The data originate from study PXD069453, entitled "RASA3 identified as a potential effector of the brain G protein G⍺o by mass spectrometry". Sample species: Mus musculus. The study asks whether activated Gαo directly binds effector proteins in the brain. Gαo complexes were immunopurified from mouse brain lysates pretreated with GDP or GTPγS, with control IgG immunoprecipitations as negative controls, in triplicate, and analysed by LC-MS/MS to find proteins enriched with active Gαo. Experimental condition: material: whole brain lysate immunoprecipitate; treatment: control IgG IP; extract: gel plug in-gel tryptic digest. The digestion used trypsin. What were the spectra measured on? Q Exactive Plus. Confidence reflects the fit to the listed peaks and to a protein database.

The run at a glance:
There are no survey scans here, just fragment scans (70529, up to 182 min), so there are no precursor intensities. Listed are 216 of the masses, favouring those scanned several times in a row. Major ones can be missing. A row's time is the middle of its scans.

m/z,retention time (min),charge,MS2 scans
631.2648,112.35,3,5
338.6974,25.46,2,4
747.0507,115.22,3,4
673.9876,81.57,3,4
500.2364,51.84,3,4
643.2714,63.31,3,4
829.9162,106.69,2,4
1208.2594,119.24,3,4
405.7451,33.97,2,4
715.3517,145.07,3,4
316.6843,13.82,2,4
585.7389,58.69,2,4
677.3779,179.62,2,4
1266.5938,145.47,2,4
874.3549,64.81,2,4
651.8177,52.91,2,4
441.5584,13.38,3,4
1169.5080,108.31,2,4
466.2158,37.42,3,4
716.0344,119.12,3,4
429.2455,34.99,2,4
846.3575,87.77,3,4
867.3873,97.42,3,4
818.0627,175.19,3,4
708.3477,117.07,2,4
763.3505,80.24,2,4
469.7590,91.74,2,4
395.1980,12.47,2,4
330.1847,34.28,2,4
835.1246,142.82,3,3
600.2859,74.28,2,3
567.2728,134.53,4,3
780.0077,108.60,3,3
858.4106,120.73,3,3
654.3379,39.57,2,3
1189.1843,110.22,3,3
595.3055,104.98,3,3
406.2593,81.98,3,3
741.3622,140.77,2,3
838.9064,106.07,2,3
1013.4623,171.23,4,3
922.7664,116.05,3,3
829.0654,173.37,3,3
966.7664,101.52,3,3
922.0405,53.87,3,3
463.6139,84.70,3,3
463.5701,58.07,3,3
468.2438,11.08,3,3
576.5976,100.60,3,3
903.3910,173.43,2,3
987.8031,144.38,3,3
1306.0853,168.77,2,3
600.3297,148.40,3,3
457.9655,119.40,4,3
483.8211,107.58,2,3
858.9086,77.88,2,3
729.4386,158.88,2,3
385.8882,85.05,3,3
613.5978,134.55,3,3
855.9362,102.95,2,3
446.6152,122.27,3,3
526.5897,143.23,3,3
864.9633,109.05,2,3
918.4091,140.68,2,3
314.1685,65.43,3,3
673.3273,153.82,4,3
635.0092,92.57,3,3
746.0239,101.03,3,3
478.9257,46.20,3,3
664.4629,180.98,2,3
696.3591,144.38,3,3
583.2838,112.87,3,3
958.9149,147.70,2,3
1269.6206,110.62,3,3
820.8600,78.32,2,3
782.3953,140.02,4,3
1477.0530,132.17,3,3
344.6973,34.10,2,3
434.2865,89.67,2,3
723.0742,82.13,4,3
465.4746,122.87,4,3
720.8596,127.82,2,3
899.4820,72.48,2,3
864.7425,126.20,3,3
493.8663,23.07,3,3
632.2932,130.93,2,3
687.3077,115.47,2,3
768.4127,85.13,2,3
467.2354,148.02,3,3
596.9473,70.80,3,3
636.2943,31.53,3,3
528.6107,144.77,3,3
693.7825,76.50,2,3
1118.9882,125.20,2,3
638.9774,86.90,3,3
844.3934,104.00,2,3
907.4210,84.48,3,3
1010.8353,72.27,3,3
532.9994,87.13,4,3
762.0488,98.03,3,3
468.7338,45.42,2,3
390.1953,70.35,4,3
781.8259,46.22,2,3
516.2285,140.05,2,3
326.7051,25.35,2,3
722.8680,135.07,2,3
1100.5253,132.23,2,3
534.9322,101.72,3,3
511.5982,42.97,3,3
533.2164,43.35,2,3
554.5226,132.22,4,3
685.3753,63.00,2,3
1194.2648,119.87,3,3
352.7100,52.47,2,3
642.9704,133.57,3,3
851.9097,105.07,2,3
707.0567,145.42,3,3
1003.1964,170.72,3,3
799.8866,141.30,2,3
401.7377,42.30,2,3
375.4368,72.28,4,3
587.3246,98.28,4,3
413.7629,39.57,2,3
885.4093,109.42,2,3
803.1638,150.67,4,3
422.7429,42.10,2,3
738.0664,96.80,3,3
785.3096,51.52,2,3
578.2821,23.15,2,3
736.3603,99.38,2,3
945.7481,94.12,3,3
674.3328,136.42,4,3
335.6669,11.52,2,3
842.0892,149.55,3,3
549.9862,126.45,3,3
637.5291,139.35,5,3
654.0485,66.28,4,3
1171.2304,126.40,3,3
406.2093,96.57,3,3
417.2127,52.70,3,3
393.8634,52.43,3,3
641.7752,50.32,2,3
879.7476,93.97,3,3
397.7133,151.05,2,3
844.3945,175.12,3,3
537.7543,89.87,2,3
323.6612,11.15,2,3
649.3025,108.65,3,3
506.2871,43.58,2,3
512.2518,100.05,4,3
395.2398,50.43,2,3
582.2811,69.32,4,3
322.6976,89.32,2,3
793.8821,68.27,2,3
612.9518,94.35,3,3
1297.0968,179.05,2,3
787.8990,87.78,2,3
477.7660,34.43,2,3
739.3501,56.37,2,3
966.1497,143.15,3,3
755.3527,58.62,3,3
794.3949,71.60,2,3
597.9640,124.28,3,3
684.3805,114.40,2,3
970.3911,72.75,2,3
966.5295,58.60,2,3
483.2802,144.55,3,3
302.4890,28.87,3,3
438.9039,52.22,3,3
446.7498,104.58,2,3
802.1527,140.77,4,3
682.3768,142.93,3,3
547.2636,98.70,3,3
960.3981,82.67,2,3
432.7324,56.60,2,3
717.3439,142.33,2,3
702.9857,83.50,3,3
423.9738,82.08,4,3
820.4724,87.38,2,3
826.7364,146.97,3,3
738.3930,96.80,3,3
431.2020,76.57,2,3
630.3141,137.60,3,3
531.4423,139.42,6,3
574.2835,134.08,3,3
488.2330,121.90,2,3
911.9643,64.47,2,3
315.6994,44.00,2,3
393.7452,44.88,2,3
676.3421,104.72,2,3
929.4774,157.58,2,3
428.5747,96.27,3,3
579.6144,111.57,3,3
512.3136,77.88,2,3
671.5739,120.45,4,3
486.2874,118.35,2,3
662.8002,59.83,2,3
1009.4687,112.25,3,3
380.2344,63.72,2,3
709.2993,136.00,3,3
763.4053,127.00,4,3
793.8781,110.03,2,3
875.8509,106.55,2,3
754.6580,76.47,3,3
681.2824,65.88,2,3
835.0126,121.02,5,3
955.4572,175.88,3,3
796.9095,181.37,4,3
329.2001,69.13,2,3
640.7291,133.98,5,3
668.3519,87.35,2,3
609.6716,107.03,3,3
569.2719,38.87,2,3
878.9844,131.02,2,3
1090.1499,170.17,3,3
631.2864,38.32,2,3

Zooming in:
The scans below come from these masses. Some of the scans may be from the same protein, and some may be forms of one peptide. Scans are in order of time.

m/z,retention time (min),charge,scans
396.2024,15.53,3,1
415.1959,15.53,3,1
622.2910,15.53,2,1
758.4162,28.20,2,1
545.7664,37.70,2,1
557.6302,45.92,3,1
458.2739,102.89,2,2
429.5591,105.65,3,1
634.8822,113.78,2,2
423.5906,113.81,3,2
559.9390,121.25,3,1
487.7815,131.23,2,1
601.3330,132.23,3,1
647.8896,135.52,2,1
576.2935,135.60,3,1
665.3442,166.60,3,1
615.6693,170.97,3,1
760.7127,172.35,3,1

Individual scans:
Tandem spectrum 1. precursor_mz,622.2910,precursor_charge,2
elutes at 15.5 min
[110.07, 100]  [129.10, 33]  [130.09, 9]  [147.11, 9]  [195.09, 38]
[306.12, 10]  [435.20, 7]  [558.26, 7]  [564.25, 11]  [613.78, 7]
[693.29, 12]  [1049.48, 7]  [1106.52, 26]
Call: HGEKVEEC(+57.02)QK
Posterior probability: 0.99
From: Plectin (Plec, Q9QXS1)
Interpreted peaks: imm H (110.07) | y1-H2O (129.10) | y1-NH3 (130.09) | y1 (147.11) | b2 (195.09) | b3-H2O (306.12) | y3 (435.20) | y4 (564.25) | y5 (693.29) | y9 (1106.52)

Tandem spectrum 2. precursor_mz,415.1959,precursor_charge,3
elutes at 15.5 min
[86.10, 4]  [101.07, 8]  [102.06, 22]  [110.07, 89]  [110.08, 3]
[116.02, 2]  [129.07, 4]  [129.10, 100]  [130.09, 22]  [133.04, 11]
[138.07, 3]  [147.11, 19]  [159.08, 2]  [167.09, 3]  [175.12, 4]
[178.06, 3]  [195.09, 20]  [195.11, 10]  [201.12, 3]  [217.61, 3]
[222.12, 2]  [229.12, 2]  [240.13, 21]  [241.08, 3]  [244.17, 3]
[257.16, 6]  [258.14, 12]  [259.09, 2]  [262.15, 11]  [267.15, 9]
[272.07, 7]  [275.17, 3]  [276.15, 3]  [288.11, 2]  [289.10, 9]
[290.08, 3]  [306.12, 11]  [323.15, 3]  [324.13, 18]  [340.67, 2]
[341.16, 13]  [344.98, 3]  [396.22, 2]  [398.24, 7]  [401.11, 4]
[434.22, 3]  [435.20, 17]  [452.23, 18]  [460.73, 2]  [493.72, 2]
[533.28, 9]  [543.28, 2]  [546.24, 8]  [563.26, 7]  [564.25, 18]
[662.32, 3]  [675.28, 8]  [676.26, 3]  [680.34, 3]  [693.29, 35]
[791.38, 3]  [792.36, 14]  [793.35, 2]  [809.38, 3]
The same neutral mass as scan 1, in a different charge state and at about the same time. The peaks in common include scan 1's b2, y1, y3, y4 and y5.
Call: HGEKVEEC(+57.02)QK
Posterior probability: 0.99
From: Plectin (Plec, Q9QXS1)
Interpreted peaks: imm Q (101.07) | imm E (102.06) | imm H (110.07) | y1-H2O (129.10) | y1-NH3 (130.09) | imm C(cam) (133.04) | y1 (147.11) | a2 (167.09) | b2 (195.09) | internal-VE-CO (201.12) | b4-H2O²⁺ (217.61) | internal-VE (229.12) | internal-EE-H2O (241.08) | y2-H2O (257.16) | y2-NH3 (258.14) | internal-EE (259.09) | b5-H2O²⁺ (267.15) | internal-EC(+57.02)-H2O (272.07) | y2 (275.17) | b5²⁺ (276.15) | internal-C(+57.02)Q (289.10) | internal-EC(+57.02) (290.08) | b3-H2O (306.12) | b3 (324.13) | b6²⁺ (340.67) | b4-H2O (434.22) | y3 (435.20) | b4 (452.23) | y7²⁺ (460.73) | b5-H2O (533.28) | y4-H2O (546.24) | y4 (564.25) | b6-H2O (662.32) | y5-H2O (675.28) | y5-NH3 (676.26) | b6 (680.34) | y5 (693.29) | b7-H2O (791.38) | y6 (792.36) | b7 (809.38)

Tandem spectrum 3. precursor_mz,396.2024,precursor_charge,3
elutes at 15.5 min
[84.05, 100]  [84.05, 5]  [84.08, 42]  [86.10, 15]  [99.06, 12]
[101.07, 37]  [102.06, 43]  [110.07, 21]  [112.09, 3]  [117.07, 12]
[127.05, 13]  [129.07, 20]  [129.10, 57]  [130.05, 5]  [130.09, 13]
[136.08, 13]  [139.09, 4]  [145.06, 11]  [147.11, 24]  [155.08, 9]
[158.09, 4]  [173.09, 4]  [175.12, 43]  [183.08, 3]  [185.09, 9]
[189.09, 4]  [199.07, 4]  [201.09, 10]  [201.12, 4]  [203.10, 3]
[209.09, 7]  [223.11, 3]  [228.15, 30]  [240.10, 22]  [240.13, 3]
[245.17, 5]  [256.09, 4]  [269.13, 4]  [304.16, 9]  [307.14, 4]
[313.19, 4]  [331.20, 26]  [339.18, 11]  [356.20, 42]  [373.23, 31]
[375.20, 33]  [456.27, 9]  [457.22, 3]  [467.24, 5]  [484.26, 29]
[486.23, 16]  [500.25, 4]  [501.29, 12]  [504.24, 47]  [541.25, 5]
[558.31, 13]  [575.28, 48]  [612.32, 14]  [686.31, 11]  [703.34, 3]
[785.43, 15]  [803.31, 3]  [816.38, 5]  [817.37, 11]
Call: RAQQQAEAER
Posterior probability: 0.99
From: Plectin (Plec, Q9QXS1)
Interpreted peaks: imm E-H2O (84.05) | imm Q (101.07) | imm E (102.06) | imm R-NH3 (112.09) | y1-NH3 (158.09) | y1 (175.12) | b2 (228.15) | y2 (304.16) | b3-NH3 (339.18) | b3 (356.20) | y3 (375.20) | a4 (456.27) | b4-NH3 (467.24) | b4 (484.26) | y4-H2O (486.23) | y4 (504.24) | y5 (575.28) | b5 (612.32) | y6-NH3 (686.31) | y6 (703.34)

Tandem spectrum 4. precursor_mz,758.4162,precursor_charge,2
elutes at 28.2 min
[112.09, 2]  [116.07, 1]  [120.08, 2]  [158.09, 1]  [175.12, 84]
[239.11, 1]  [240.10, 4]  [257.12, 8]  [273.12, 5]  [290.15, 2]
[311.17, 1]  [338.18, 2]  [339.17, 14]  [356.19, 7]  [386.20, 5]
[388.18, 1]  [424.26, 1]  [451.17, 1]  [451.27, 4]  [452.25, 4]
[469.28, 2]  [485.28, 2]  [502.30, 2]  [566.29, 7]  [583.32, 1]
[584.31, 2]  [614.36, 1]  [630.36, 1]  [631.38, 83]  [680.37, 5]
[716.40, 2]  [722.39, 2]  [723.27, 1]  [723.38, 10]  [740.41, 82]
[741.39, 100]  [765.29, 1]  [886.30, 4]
Call: no reliable match

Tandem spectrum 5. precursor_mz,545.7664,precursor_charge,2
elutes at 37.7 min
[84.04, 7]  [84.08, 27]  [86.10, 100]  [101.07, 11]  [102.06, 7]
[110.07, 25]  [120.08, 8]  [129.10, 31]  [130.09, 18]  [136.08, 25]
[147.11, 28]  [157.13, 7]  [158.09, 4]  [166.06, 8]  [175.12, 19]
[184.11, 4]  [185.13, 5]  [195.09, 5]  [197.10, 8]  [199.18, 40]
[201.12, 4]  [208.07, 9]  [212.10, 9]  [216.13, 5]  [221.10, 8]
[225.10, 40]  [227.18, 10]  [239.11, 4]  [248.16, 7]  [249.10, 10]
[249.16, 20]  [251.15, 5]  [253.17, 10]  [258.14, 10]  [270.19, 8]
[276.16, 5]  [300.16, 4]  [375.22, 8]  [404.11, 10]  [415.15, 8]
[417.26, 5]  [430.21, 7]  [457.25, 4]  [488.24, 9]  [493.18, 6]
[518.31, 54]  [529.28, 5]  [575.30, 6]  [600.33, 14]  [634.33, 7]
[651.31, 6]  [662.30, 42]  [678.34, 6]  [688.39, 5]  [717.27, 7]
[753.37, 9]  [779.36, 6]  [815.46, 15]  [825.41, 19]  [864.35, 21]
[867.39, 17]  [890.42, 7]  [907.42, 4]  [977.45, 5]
Call: ILSDPSDDTK
Posterior probability: 0.99
From: Plectin (Plec, Q9QXS1) (or a close relative)
Interpreted peaks: imm K-NH3 (84.08) | imm L/I (86.10) | y1-H2O (129.10) | y1-NH3 (130.09) | y1 (147.11) | a2 (199.18) | b2 (227.18) | y2 (248.16) | internal-DPSD (415.15) | y6 (662.30) | y8 (864.35) | y9 (977.45)

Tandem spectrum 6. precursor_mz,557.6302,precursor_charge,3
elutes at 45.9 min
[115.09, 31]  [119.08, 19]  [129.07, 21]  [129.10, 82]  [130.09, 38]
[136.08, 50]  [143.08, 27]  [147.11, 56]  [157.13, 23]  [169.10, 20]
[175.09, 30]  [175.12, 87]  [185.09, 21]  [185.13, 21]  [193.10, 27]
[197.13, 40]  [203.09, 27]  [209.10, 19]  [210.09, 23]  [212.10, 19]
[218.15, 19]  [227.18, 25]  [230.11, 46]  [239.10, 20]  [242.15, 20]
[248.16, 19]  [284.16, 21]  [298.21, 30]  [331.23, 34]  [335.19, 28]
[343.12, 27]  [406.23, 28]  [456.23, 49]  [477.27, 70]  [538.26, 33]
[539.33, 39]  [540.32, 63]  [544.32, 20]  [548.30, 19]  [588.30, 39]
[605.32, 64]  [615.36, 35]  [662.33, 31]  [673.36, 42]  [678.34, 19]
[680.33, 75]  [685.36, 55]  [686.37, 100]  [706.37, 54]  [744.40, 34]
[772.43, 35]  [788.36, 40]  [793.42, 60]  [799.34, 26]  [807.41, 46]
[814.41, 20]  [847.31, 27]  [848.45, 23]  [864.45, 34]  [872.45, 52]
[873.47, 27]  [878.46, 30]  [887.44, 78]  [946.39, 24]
Call: AALAHSEIATTQAASTK
Posterior probability: 0.99
From: Plectin (Plec, Q9QXS1)
Interpreted peaks: a2 (115.09) | y1-H2O (129.10) | y1-NH3 (130.09) | b2 (143.08) | y1 (147.11) | internal-AAS-H2O (212.10) | internal-AAS (230.11) | y2 (248.16) | y3 (335.19) | y4 (406.23) | y5 (477.27) | y6-NH3 (588.30) | y6 (605.32) | b7-H2O (662.33) | b7 (680.33) | y7 (706.37) | b8 (793.42) | y8 (807.41) | b9 (864.45) | y9 (878.46)

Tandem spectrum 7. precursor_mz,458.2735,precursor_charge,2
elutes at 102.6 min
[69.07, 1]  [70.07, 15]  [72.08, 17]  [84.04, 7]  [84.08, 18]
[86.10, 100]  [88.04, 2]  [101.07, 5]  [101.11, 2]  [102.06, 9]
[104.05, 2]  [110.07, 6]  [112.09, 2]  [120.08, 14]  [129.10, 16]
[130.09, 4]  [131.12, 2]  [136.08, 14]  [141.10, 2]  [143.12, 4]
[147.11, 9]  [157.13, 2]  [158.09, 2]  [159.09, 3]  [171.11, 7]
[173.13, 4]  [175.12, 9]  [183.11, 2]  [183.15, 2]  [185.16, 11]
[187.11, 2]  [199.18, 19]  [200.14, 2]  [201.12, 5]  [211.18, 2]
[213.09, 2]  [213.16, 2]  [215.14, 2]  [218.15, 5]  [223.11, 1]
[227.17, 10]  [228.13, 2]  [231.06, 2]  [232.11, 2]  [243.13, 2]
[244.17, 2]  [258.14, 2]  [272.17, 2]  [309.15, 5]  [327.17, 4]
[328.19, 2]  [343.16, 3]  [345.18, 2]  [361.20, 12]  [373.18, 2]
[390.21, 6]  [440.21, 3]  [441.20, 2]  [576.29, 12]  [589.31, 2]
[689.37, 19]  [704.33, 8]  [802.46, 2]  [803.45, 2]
Call: LLLWSQR
Posterior probability: 0.85
From: Plectin (Plec, Q9QXS1)
Interpreted peaks: imm Q-NH3 (84.04) | imm L/I (86.10) | imm Q (101.07) | imm R-NH3 (112.09) | y1-NH3 (158.09) | imm W (159.09) | y1 (175.12) | a2 (199.18) | b2 (227.17) | y3-NH3 (373.18) | y3 (390.21) | y4 (576.29) | y5 (689.37) | y6 (802.46)

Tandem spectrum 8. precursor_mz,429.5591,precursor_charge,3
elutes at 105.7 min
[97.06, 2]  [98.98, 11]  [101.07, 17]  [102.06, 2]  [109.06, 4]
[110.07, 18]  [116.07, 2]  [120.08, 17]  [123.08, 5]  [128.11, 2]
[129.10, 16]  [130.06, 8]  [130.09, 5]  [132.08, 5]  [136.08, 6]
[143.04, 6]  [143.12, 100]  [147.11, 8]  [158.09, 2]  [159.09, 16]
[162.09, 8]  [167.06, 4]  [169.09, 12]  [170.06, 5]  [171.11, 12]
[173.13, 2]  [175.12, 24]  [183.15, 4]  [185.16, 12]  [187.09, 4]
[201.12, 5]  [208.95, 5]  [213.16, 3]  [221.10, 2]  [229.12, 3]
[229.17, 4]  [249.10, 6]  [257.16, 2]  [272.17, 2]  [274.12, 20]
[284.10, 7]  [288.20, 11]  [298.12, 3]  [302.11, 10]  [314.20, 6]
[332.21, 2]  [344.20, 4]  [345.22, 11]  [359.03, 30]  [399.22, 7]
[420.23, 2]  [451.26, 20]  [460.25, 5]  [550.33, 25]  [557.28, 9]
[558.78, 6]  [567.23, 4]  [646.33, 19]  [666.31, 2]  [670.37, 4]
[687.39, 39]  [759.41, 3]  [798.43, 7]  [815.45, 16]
Call: GIDWQHVYLR
Posterior probability: 0.99
From: G protein-coupled receptor kinase 3 (Grk3, Q3UYH7)
Interpreted peaks: imm Q (101.07) | imm H (110.07) | imm Y (136.08) | a2 (143.12) | y1-NH3 (158.09) | imm W (159.09) | b2 (171.11) | y1 (175.12) | internal-ID-CO (201.12) | internal-ID (229.12) | internal-DW-CO (274.12) | y2 (288.20) | internal-DW (302.11) | y5²⁺ (344.20) | y3 (451.26) | y4 (550.33) | y8²⁺ (558.78) | internal-DWQH (567.23) | y5-NH3 (670.37) | y5 (687.39) | y6-NH3 (798.43) | y6 (815.45)
Probable co-eluting peptide: VLWDLGR, 2+, precursor 429.75. Ions: b2 (213.16) | y3 (345.22) | y4 (460.25) | y5 (646.33) | y6 (759.41)

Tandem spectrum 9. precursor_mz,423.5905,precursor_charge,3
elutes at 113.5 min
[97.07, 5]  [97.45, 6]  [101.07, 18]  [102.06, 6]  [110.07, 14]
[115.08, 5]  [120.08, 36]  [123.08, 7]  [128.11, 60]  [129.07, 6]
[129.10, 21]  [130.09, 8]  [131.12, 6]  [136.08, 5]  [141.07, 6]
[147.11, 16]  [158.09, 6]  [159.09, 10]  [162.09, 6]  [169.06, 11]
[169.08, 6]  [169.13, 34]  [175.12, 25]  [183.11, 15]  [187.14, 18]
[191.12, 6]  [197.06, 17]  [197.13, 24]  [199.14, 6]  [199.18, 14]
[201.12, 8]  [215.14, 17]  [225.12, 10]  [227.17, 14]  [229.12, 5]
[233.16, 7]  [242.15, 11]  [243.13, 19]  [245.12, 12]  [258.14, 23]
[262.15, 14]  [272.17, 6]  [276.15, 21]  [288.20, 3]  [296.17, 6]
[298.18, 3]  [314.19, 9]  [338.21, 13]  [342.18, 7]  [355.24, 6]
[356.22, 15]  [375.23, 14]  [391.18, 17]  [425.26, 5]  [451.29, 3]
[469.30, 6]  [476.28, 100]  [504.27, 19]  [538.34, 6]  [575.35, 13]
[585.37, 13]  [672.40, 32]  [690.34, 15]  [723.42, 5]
Call: ELLLQPVTISR
Posterior probability: 0.99
From: Actin-related protein 2/3 complex subunit 4 (Arpc4, P59999)
Interpreted peaks: imm Q (101.07) | a1 (102.06) | y1-NH3 (158.09) | y1 (175.12) | a2 (215.14) | b2-H2O (225.12) | b2 (243.13) | y2-NH3 (245.12) | y2 (262.15) | internal-PVT (298.18) | b3-H2O (338.21) | internal-LLQ (355.24) | b3 (356.22) | y3 (375.23) | b4-H2O (451.29) | b4 (469.30) | y4 (476.28) | y5 (575.35) | y6 (672.40)

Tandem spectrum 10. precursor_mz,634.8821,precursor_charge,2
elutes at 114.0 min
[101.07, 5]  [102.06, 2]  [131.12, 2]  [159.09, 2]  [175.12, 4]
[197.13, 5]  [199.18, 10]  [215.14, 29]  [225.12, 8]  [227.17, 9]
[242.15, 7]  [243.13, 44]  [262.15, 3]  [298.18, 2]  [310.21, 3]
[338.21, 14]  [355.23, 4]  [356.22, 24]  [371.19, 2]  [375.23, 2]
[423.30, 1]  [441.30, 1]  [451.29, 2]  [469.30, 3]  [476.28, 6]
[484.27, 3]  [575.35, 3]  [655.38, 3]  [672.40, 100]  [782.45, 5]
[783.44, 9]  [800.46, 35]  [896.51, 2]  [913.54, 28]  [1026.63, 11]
Same neutral mass as scan 9, in a different charge state. Recurring here: that scan's b3, b4, y1, y2, y3, y4, y5 and y6.
Call: ELLLQPVTISR
Posterior probability: 0.99
From: Actin-related protein 2/3 complex subunit 4 (Arpc4, P59999)
Interpreted peaks: imm Q (101.07) | a1 (102.06) | y1 (175.12) | internal-PV (197.13) | internal-LL-CO (199.18) | a2 (215.14) | b2-H2O (225.12) | internal-LL (227.17) | internal-LQ (242.15) | b2 (243.13) | y2 (262.15) | internal-PVT (298.18) | b3-H2O (338.21) | internal-LLQ (355.23) | b3 (356.22) | y3 (375.23) | a4 (441.30) | b4-H2O (451.29) | b4 (469.30) | y4 (476.28) | y5 (575.35) | y6-NH3 (655.38) | y6 (672.40) | y7-H2O (782.45) | y7-NH3 (783.44) | y7 (800.46) | y8-NH3 (896.51) | y8 (913.54) | y9 (1026.63)

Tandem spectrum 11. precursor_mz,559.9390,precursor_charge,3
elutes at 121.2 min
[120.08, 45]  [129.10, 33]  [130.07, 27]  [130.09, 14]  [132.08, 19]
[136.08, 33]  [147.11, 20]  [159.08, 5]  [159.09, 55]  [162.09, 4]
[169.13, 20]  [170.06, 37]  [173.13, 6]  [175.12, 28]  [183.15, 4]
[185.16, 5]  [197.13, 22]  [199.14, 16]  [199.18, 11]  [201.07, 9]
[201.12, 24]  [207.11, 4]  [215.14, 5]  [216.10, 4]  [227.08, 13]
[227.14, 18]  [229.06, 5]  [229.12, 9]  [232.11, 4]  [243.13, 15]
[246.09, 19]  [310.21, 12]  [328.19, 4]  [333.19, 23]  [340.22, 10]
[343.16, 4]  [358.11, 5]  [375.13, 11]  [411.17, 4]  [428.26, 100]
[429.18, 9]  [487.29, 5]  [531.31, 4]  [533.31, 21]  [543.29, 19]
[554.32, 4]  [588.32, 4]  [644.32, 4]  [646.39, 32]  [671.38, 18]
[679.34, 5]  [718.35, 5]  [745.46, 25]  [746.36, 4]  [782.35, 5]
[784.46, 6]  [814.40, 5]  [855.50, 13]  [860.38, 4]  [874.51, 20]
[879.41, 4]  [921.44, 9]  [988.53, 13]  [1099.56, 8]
Call: WGFGMDEALKDPVGR
Posterior probability: 0.99
From: Regulator of G-protein signaling 7 (Rgs7, O54829)
Interpreted peaks: imm F (120.08) | imm W (159.09) | y1 (175.12) | y4 (428.26) | y5 (543.29) | y12²⁺ (644.32) | y6 (671.38) | y14²⁺ (746.36) | y7 (784.46) | y8 (855.50) | y10 (1099.56)

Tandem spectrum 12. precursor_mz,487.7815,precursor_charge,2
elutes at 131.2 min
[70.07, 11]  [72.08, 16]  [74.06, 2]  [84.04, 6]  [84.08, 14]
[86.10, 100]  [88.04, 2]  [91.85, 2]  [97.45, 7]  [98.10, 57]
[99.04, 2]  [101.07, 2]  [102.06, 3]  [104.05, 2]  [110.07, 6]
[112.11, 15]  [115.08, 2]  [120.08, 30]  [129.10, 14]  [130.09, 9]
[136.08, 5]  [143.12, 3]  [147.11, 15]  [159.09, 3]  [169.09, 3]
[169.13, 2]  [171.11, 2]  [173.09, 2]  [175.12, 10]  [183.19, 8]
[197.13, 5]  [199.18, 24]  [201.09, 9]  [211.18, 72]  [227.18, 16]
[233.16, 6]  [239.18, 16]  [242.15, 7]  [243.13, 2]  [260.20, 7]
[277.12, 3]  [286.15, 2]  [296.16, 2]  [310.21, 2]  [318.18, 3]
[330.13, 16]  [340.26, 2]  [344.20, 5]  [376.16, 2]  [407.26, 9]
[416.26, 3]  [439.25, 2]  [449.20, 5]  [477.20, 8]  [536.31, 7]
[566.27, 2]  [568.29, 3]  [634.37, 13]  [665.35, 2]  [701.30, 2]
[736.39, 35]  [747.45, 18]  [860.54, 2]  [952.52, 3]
Call: (+26.02)-IVAEEFLK
Posterior probability: 0.85
From: Actin-related protein 2/3 complex subunit 4 (Arpc4, P59999)
Interpreted peaks: imm V (72.08) | imm E-H2O (84.04) | imm K-NH3 (84.08) | imm L/I (86.10) | imm E (102.06) | a1 (112.11) | imm F (120.08) | y1-H2O (129.10) | y1-NH3 (130.09) | internal-VA-CO (143.12) | y1 (147.11) | internal-VA (171.11) | internal-AE-CO (173.09) | internal-AE (201.09) | a2 (211.18) | b2 (239.18) | y2 (260.20) | internal-EF (277.12) | b3 (310.21) | internal-AEE (330.13) | y3 (407.26) | b4 (439.25) | internal-AEEF (477.20) | y4 (536.31) | b5 (568.29) | y5 (665.35) | y6 (736.39)

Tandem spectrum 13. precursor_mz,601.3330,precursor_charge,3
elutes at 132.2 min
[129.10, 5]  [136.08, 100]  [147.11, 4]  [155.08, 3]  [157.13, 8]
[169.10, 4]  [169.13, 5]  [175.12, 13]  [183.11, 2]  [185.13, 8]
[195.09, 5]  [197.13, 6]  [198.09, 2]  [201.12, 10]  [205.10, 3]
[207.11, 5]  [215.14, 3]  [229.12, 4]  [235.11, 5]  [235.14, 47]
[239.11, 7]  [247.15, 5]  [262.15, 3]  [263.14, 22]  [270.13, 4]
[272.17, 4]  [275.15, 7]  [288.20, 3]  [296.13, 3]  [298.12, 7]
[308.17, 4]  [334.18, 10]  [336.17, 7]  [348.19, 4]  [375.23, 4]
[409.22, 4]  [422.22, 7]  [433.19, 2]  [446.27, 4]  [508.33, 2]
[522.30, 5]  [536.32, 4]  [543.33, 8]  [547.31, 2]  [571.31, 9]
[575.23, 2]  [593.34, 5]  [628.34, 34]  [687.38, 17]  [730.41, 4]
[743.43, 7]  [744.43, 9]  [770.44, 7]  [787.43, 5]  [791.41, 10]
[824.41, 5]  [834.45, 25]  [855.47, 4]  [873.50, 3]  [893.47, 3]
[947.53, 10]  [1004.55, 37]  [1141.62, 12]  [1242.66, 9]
Call: VYAILTHGIFSGPAISR
Posterior probability: 0.90
From: Ribose-phosphate pyrophosphokinase 1 (Prps1, Q9D7G0) (or a close relative)
Interpreted peaks: imm Y (136.08) | internal-GP (155.08) | internal-AI-CO (157.13) | internal-PA (169.10) | y1 (175.12) | internal-IS-H2O (183.11) | internal-AI (185.13) | internal-HG (195.09) | internal-LT-H2O (197.13) | internal-IS (201.12) | internal-YA-CO (207.11) | internal-LT (215.14) | internal-YA (235.11) | a2 (235.14) | internal-TH (239.11) | y2 (262.15) | b2 (263.14) | y5²⁺ (272.17) | internal-THG (296.13) | internal-HGI (308.17) | b3 (334.18) | internal-YAI (348.19) | y3 (375.23) | y8-NH3²⁺ (409.22) | y4 (446.27) | y5 (543.33) | y11²⁺ (571.31) | y7 (687.38) | y15²⁺ (770.44) | y8 (834.45) | b8 (855.47) | y9 (947.53) | y10 (1004.55) | y11 (1141.62) | y12 (1242.66)

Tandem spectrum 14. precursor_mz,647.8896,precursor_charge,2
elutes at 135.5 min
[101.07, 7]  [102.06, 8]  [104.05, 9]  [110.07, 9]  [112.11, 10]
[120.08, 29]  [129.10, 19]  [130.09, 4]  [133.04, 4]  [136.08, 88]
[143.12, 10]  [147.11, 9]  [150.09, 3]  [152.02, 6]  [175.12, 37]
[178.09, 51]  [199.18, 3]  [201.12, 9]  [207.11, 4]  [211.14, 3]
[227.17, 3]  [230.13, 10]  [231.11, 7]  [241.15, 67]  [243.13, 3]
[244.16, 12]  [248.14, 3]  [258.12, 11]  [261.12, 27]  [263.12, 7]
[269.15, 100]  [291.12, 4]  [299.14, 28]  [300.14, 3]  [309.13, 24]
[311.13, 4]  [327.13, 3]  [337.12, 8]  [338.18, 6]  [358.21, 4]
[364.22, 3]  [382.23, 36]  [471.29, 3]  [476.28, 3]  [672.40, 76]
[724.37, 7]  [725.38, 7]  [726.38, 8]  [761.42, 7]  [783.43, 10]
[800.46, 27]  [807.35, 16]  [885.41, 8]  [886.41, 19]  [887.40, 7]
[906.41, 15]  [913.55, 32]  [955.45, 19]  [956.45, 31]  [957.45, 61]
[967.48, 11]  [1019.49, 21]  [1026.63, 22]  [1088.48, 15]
Compared with scan 9, the neutral mass is about 26.01 Da heavier. Shared peaks include that scan's y1, y4 and y6. Shifted by that mass: scan 9's b2 to 269.15, b3 to 382.23.
Call: (+26.02)-ELLLQPVTISR
Posterior probability: 0.90
From: Actin-related protein 2/3 complex subunit 4 (Arpc4, P59999)
Interpreted peaks: imm Q (101.07) | imm E (102.06) | y1 (175.12) | a2 (241.15) | b2 (269.15) | y3-NH3 (358.21) | b3-H2O (364.22) | b3 (382.23) | y4 (476.28) | y6 (672.40) | y7-NH3 (783.43) | y7 (800.46) | y8 (913.55) | y9 (1026.63)

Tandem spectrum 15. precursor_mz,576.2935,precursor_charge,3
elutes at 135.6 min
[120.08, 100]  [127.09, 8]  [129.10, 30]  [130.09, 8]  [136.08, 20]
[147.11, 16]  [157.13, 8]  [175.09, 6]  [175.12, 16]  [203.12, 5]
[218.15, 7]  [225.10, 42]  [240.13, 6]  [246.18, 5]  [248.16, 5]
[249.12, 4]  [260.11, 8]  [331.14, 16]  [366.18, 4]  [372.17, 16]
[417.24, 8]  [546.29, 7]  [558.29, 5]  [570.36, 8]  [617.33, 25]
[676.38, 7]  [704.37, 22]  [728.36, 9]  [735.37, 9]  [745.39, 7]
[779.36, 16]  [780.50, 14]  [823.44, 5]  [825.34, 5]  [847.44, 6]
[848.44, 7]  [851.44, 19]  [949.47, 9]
Call: KWEFIFMQAEAQAK
Posterior probability: 0.99
From: Regulator of G-protein signaling 7 (Rgs7, O54829)
Interpreted peaks: imm F (120.08) | y1-H2O (129.10) | y1-NH3 (130.09) | y1 (147.11) | y2 (218.15) | internal-MQ (260.11) | internal-MQA (331.14) | y4 (417.24) | y5 (546.29) | y6 (617.33) | a5 (676.38) | b5 (704.37) | y7-NH3 (728.36) | y7 (745.39) | a6 (823.44) | b6 (851.44)

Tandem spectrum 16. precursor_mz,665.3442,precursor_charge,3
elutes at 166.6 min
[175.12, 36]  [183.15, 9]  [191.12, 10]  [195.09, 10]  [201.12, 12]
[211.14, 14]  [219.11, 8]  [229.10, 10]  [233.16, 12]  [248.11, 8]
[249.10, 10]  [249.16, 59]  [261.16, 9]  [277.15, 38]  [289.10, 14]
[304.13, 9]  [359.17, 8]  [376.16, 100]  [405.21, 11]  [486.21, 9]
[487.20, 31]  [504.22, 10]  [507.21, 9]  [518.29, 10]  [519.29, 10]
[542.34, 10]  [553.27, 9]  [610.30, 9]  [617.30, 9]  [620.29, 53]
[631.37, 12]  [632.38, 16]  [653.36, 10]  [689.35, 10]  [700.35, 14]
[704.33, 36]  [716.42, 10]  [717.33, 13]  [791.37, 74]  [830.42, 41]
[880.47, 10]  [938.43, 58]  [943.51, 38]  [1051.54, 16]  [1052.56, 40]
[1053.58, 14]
Call: FALC(+57.02)QPLLLFSSLQHGY
Posterior probability: 0.99
From: TBC1 domain family member 24 (Tbc1d24, Q3UUG6)
Interpreted peaks: internal-PL-CO (183.15) | a2 (191.12) | internal-HG (195.09) | internal-SL (201.12) | internal-PL (211.14) | b2 (219.11) | internal-LF-CO (233.16) | internal-LF (261.16) | internal-C(+57.02)Q (289.10) | y3 (376.16) | y4-H2O (486.21) | y4-NH3 (487.20) | y4 (504.22) | y5 (617.30) | b5 (620.29) | y6 (704.33) | b6 (717.33) | y7 (791.37) | b7 (830.42) | y8 (938.43) | b8 (943.51)

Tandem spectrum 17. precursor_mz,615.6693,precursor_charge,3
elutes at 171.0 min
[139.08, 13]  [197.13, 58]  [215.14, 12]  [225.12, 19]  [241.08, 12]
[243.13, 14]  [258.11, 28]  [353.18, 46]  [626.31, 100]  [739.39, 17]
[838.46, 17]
Call: (-17.03)-QIQELVEAIVLPMNHK
Posterior probability: 0.90
From: 26S proteasome regulatory subunit 6A (Psmc3, O88685)
Interpreted peaks: a2 (197.13) | internal-EL-CO (215.14) | b2 (225.12) | internal-EL (243.13) | internal-QE (258.11) | b3 (353.18) | y5 (626.31) | y6 (739.39) | y7 (838.46)

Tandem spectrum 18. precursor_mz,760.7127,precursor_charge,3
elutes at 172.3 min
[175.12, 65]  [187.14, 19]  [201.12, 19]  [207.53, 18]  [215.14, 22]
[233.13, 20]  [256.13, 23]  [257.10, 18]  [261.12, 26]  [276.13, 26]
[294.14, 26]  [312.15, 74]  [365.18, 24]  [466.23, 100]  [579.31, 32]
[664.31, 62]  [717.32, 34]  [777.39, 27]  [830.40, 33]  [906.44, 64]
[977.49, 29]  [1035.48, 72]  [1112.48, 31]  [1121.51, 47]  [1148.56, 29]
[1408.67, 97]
Call: (-17.03)-QVTATLFQPYIEEIC(+57.02)ESLR
Posterior probability: 0.90
From: G protein-coupled receptor kinase 3 (Grk3, Q3UYH7)
Interpreted peaks: y1 (175.12) | internal-TL-CO (187.14) | internal-VT (201.12) | internal-TL (215.14) | internal-PY-CO (233.13) | internal-PY (261.12) | internal-FQ (276.13) | b3-H2O (294.14) | b3 (312.15) | b4-H2O (365.18) | b5-H2O (466.23) | b6-H2O (579.31) | y5 (664.31) | y6 (777.39) | y7 (906.44) | y8 (1035.48) | y9 (1148.56) | y11 (1408.67)

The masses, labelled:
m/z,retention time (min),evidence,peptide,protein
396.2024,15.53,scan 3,RAQQQAEAER,Plec
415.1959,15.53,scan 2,HGEKVEEC(+57.02)QK,Plec
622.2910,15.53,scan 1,HGEKVEEC(+57.02)QK,Plec
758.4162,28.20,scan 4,no label,-
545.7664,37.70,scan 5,ILSDPSDDTK,Plec (or a close relative)
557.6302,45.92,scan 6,AALAHSEIATTQAASTK,Plec
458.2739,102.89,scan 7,LLLWSQR,Plec
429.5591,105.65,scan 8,GIDWQHVYLR,Grk3
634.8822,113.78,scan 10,ELLLQPVTISR,Arpc4
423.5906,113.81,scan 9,ELLLQPVTISR,Arpc4
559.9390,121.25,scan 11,WGFGMDEALKDPVGR,Rgs7
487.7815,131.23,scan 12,(+26.02)-IVAEEFLK,Arpc4
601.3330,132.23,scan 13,VYAILTHGIFSGPAISR,Prps1 (or a close relative)
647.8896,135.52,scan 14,(+26.02)-ELLLQPVTISR,Arpc4
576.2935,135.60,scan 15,KWEFIFMQAEAQAK,Rgs7
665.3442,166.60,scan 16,FALC(+57.02)QPLLLFSSLQHGY,Tbc1d24
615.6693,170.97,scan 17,(-17.03)-QIQELVEAIVLPMNHK,Psmc3
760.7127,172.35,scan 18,(-17.03)-QVTATLFQPYIEEIC(+57.02)ESLR,Grk3

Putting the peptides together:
- Scans 1, 2, 3, 5, 6 and 7: 5 peptides of Plectin (Plec, Q9QXS1). These scans cover residues 312-318, 1406-1415, 1758-1767, 2752-2768 and 2986-2995 of its 4691 residues. 1 of the peptides could also come from a close relative.
- Scans 8 and 18: 2 peptides of G protein-coupled receptor kinase 3 (Grk3, Q3UYH7). These scans cover residues 140-158 and 455-464 of its 688 residues.
- Scans 9, 10, 12 and 14: 2 peptides of Actin-related protein 2/3 complex subunit 4 (Arpc4, P59999). These scans cover residues 45-55 and 159-166 of its 168 residues.
- Scans 11 and 15: 2 peptides of Regulator of G-protein signaling 7 (Rgs7, O54829). These scans cover residues 163-176 and 330-344 of its 469 residues.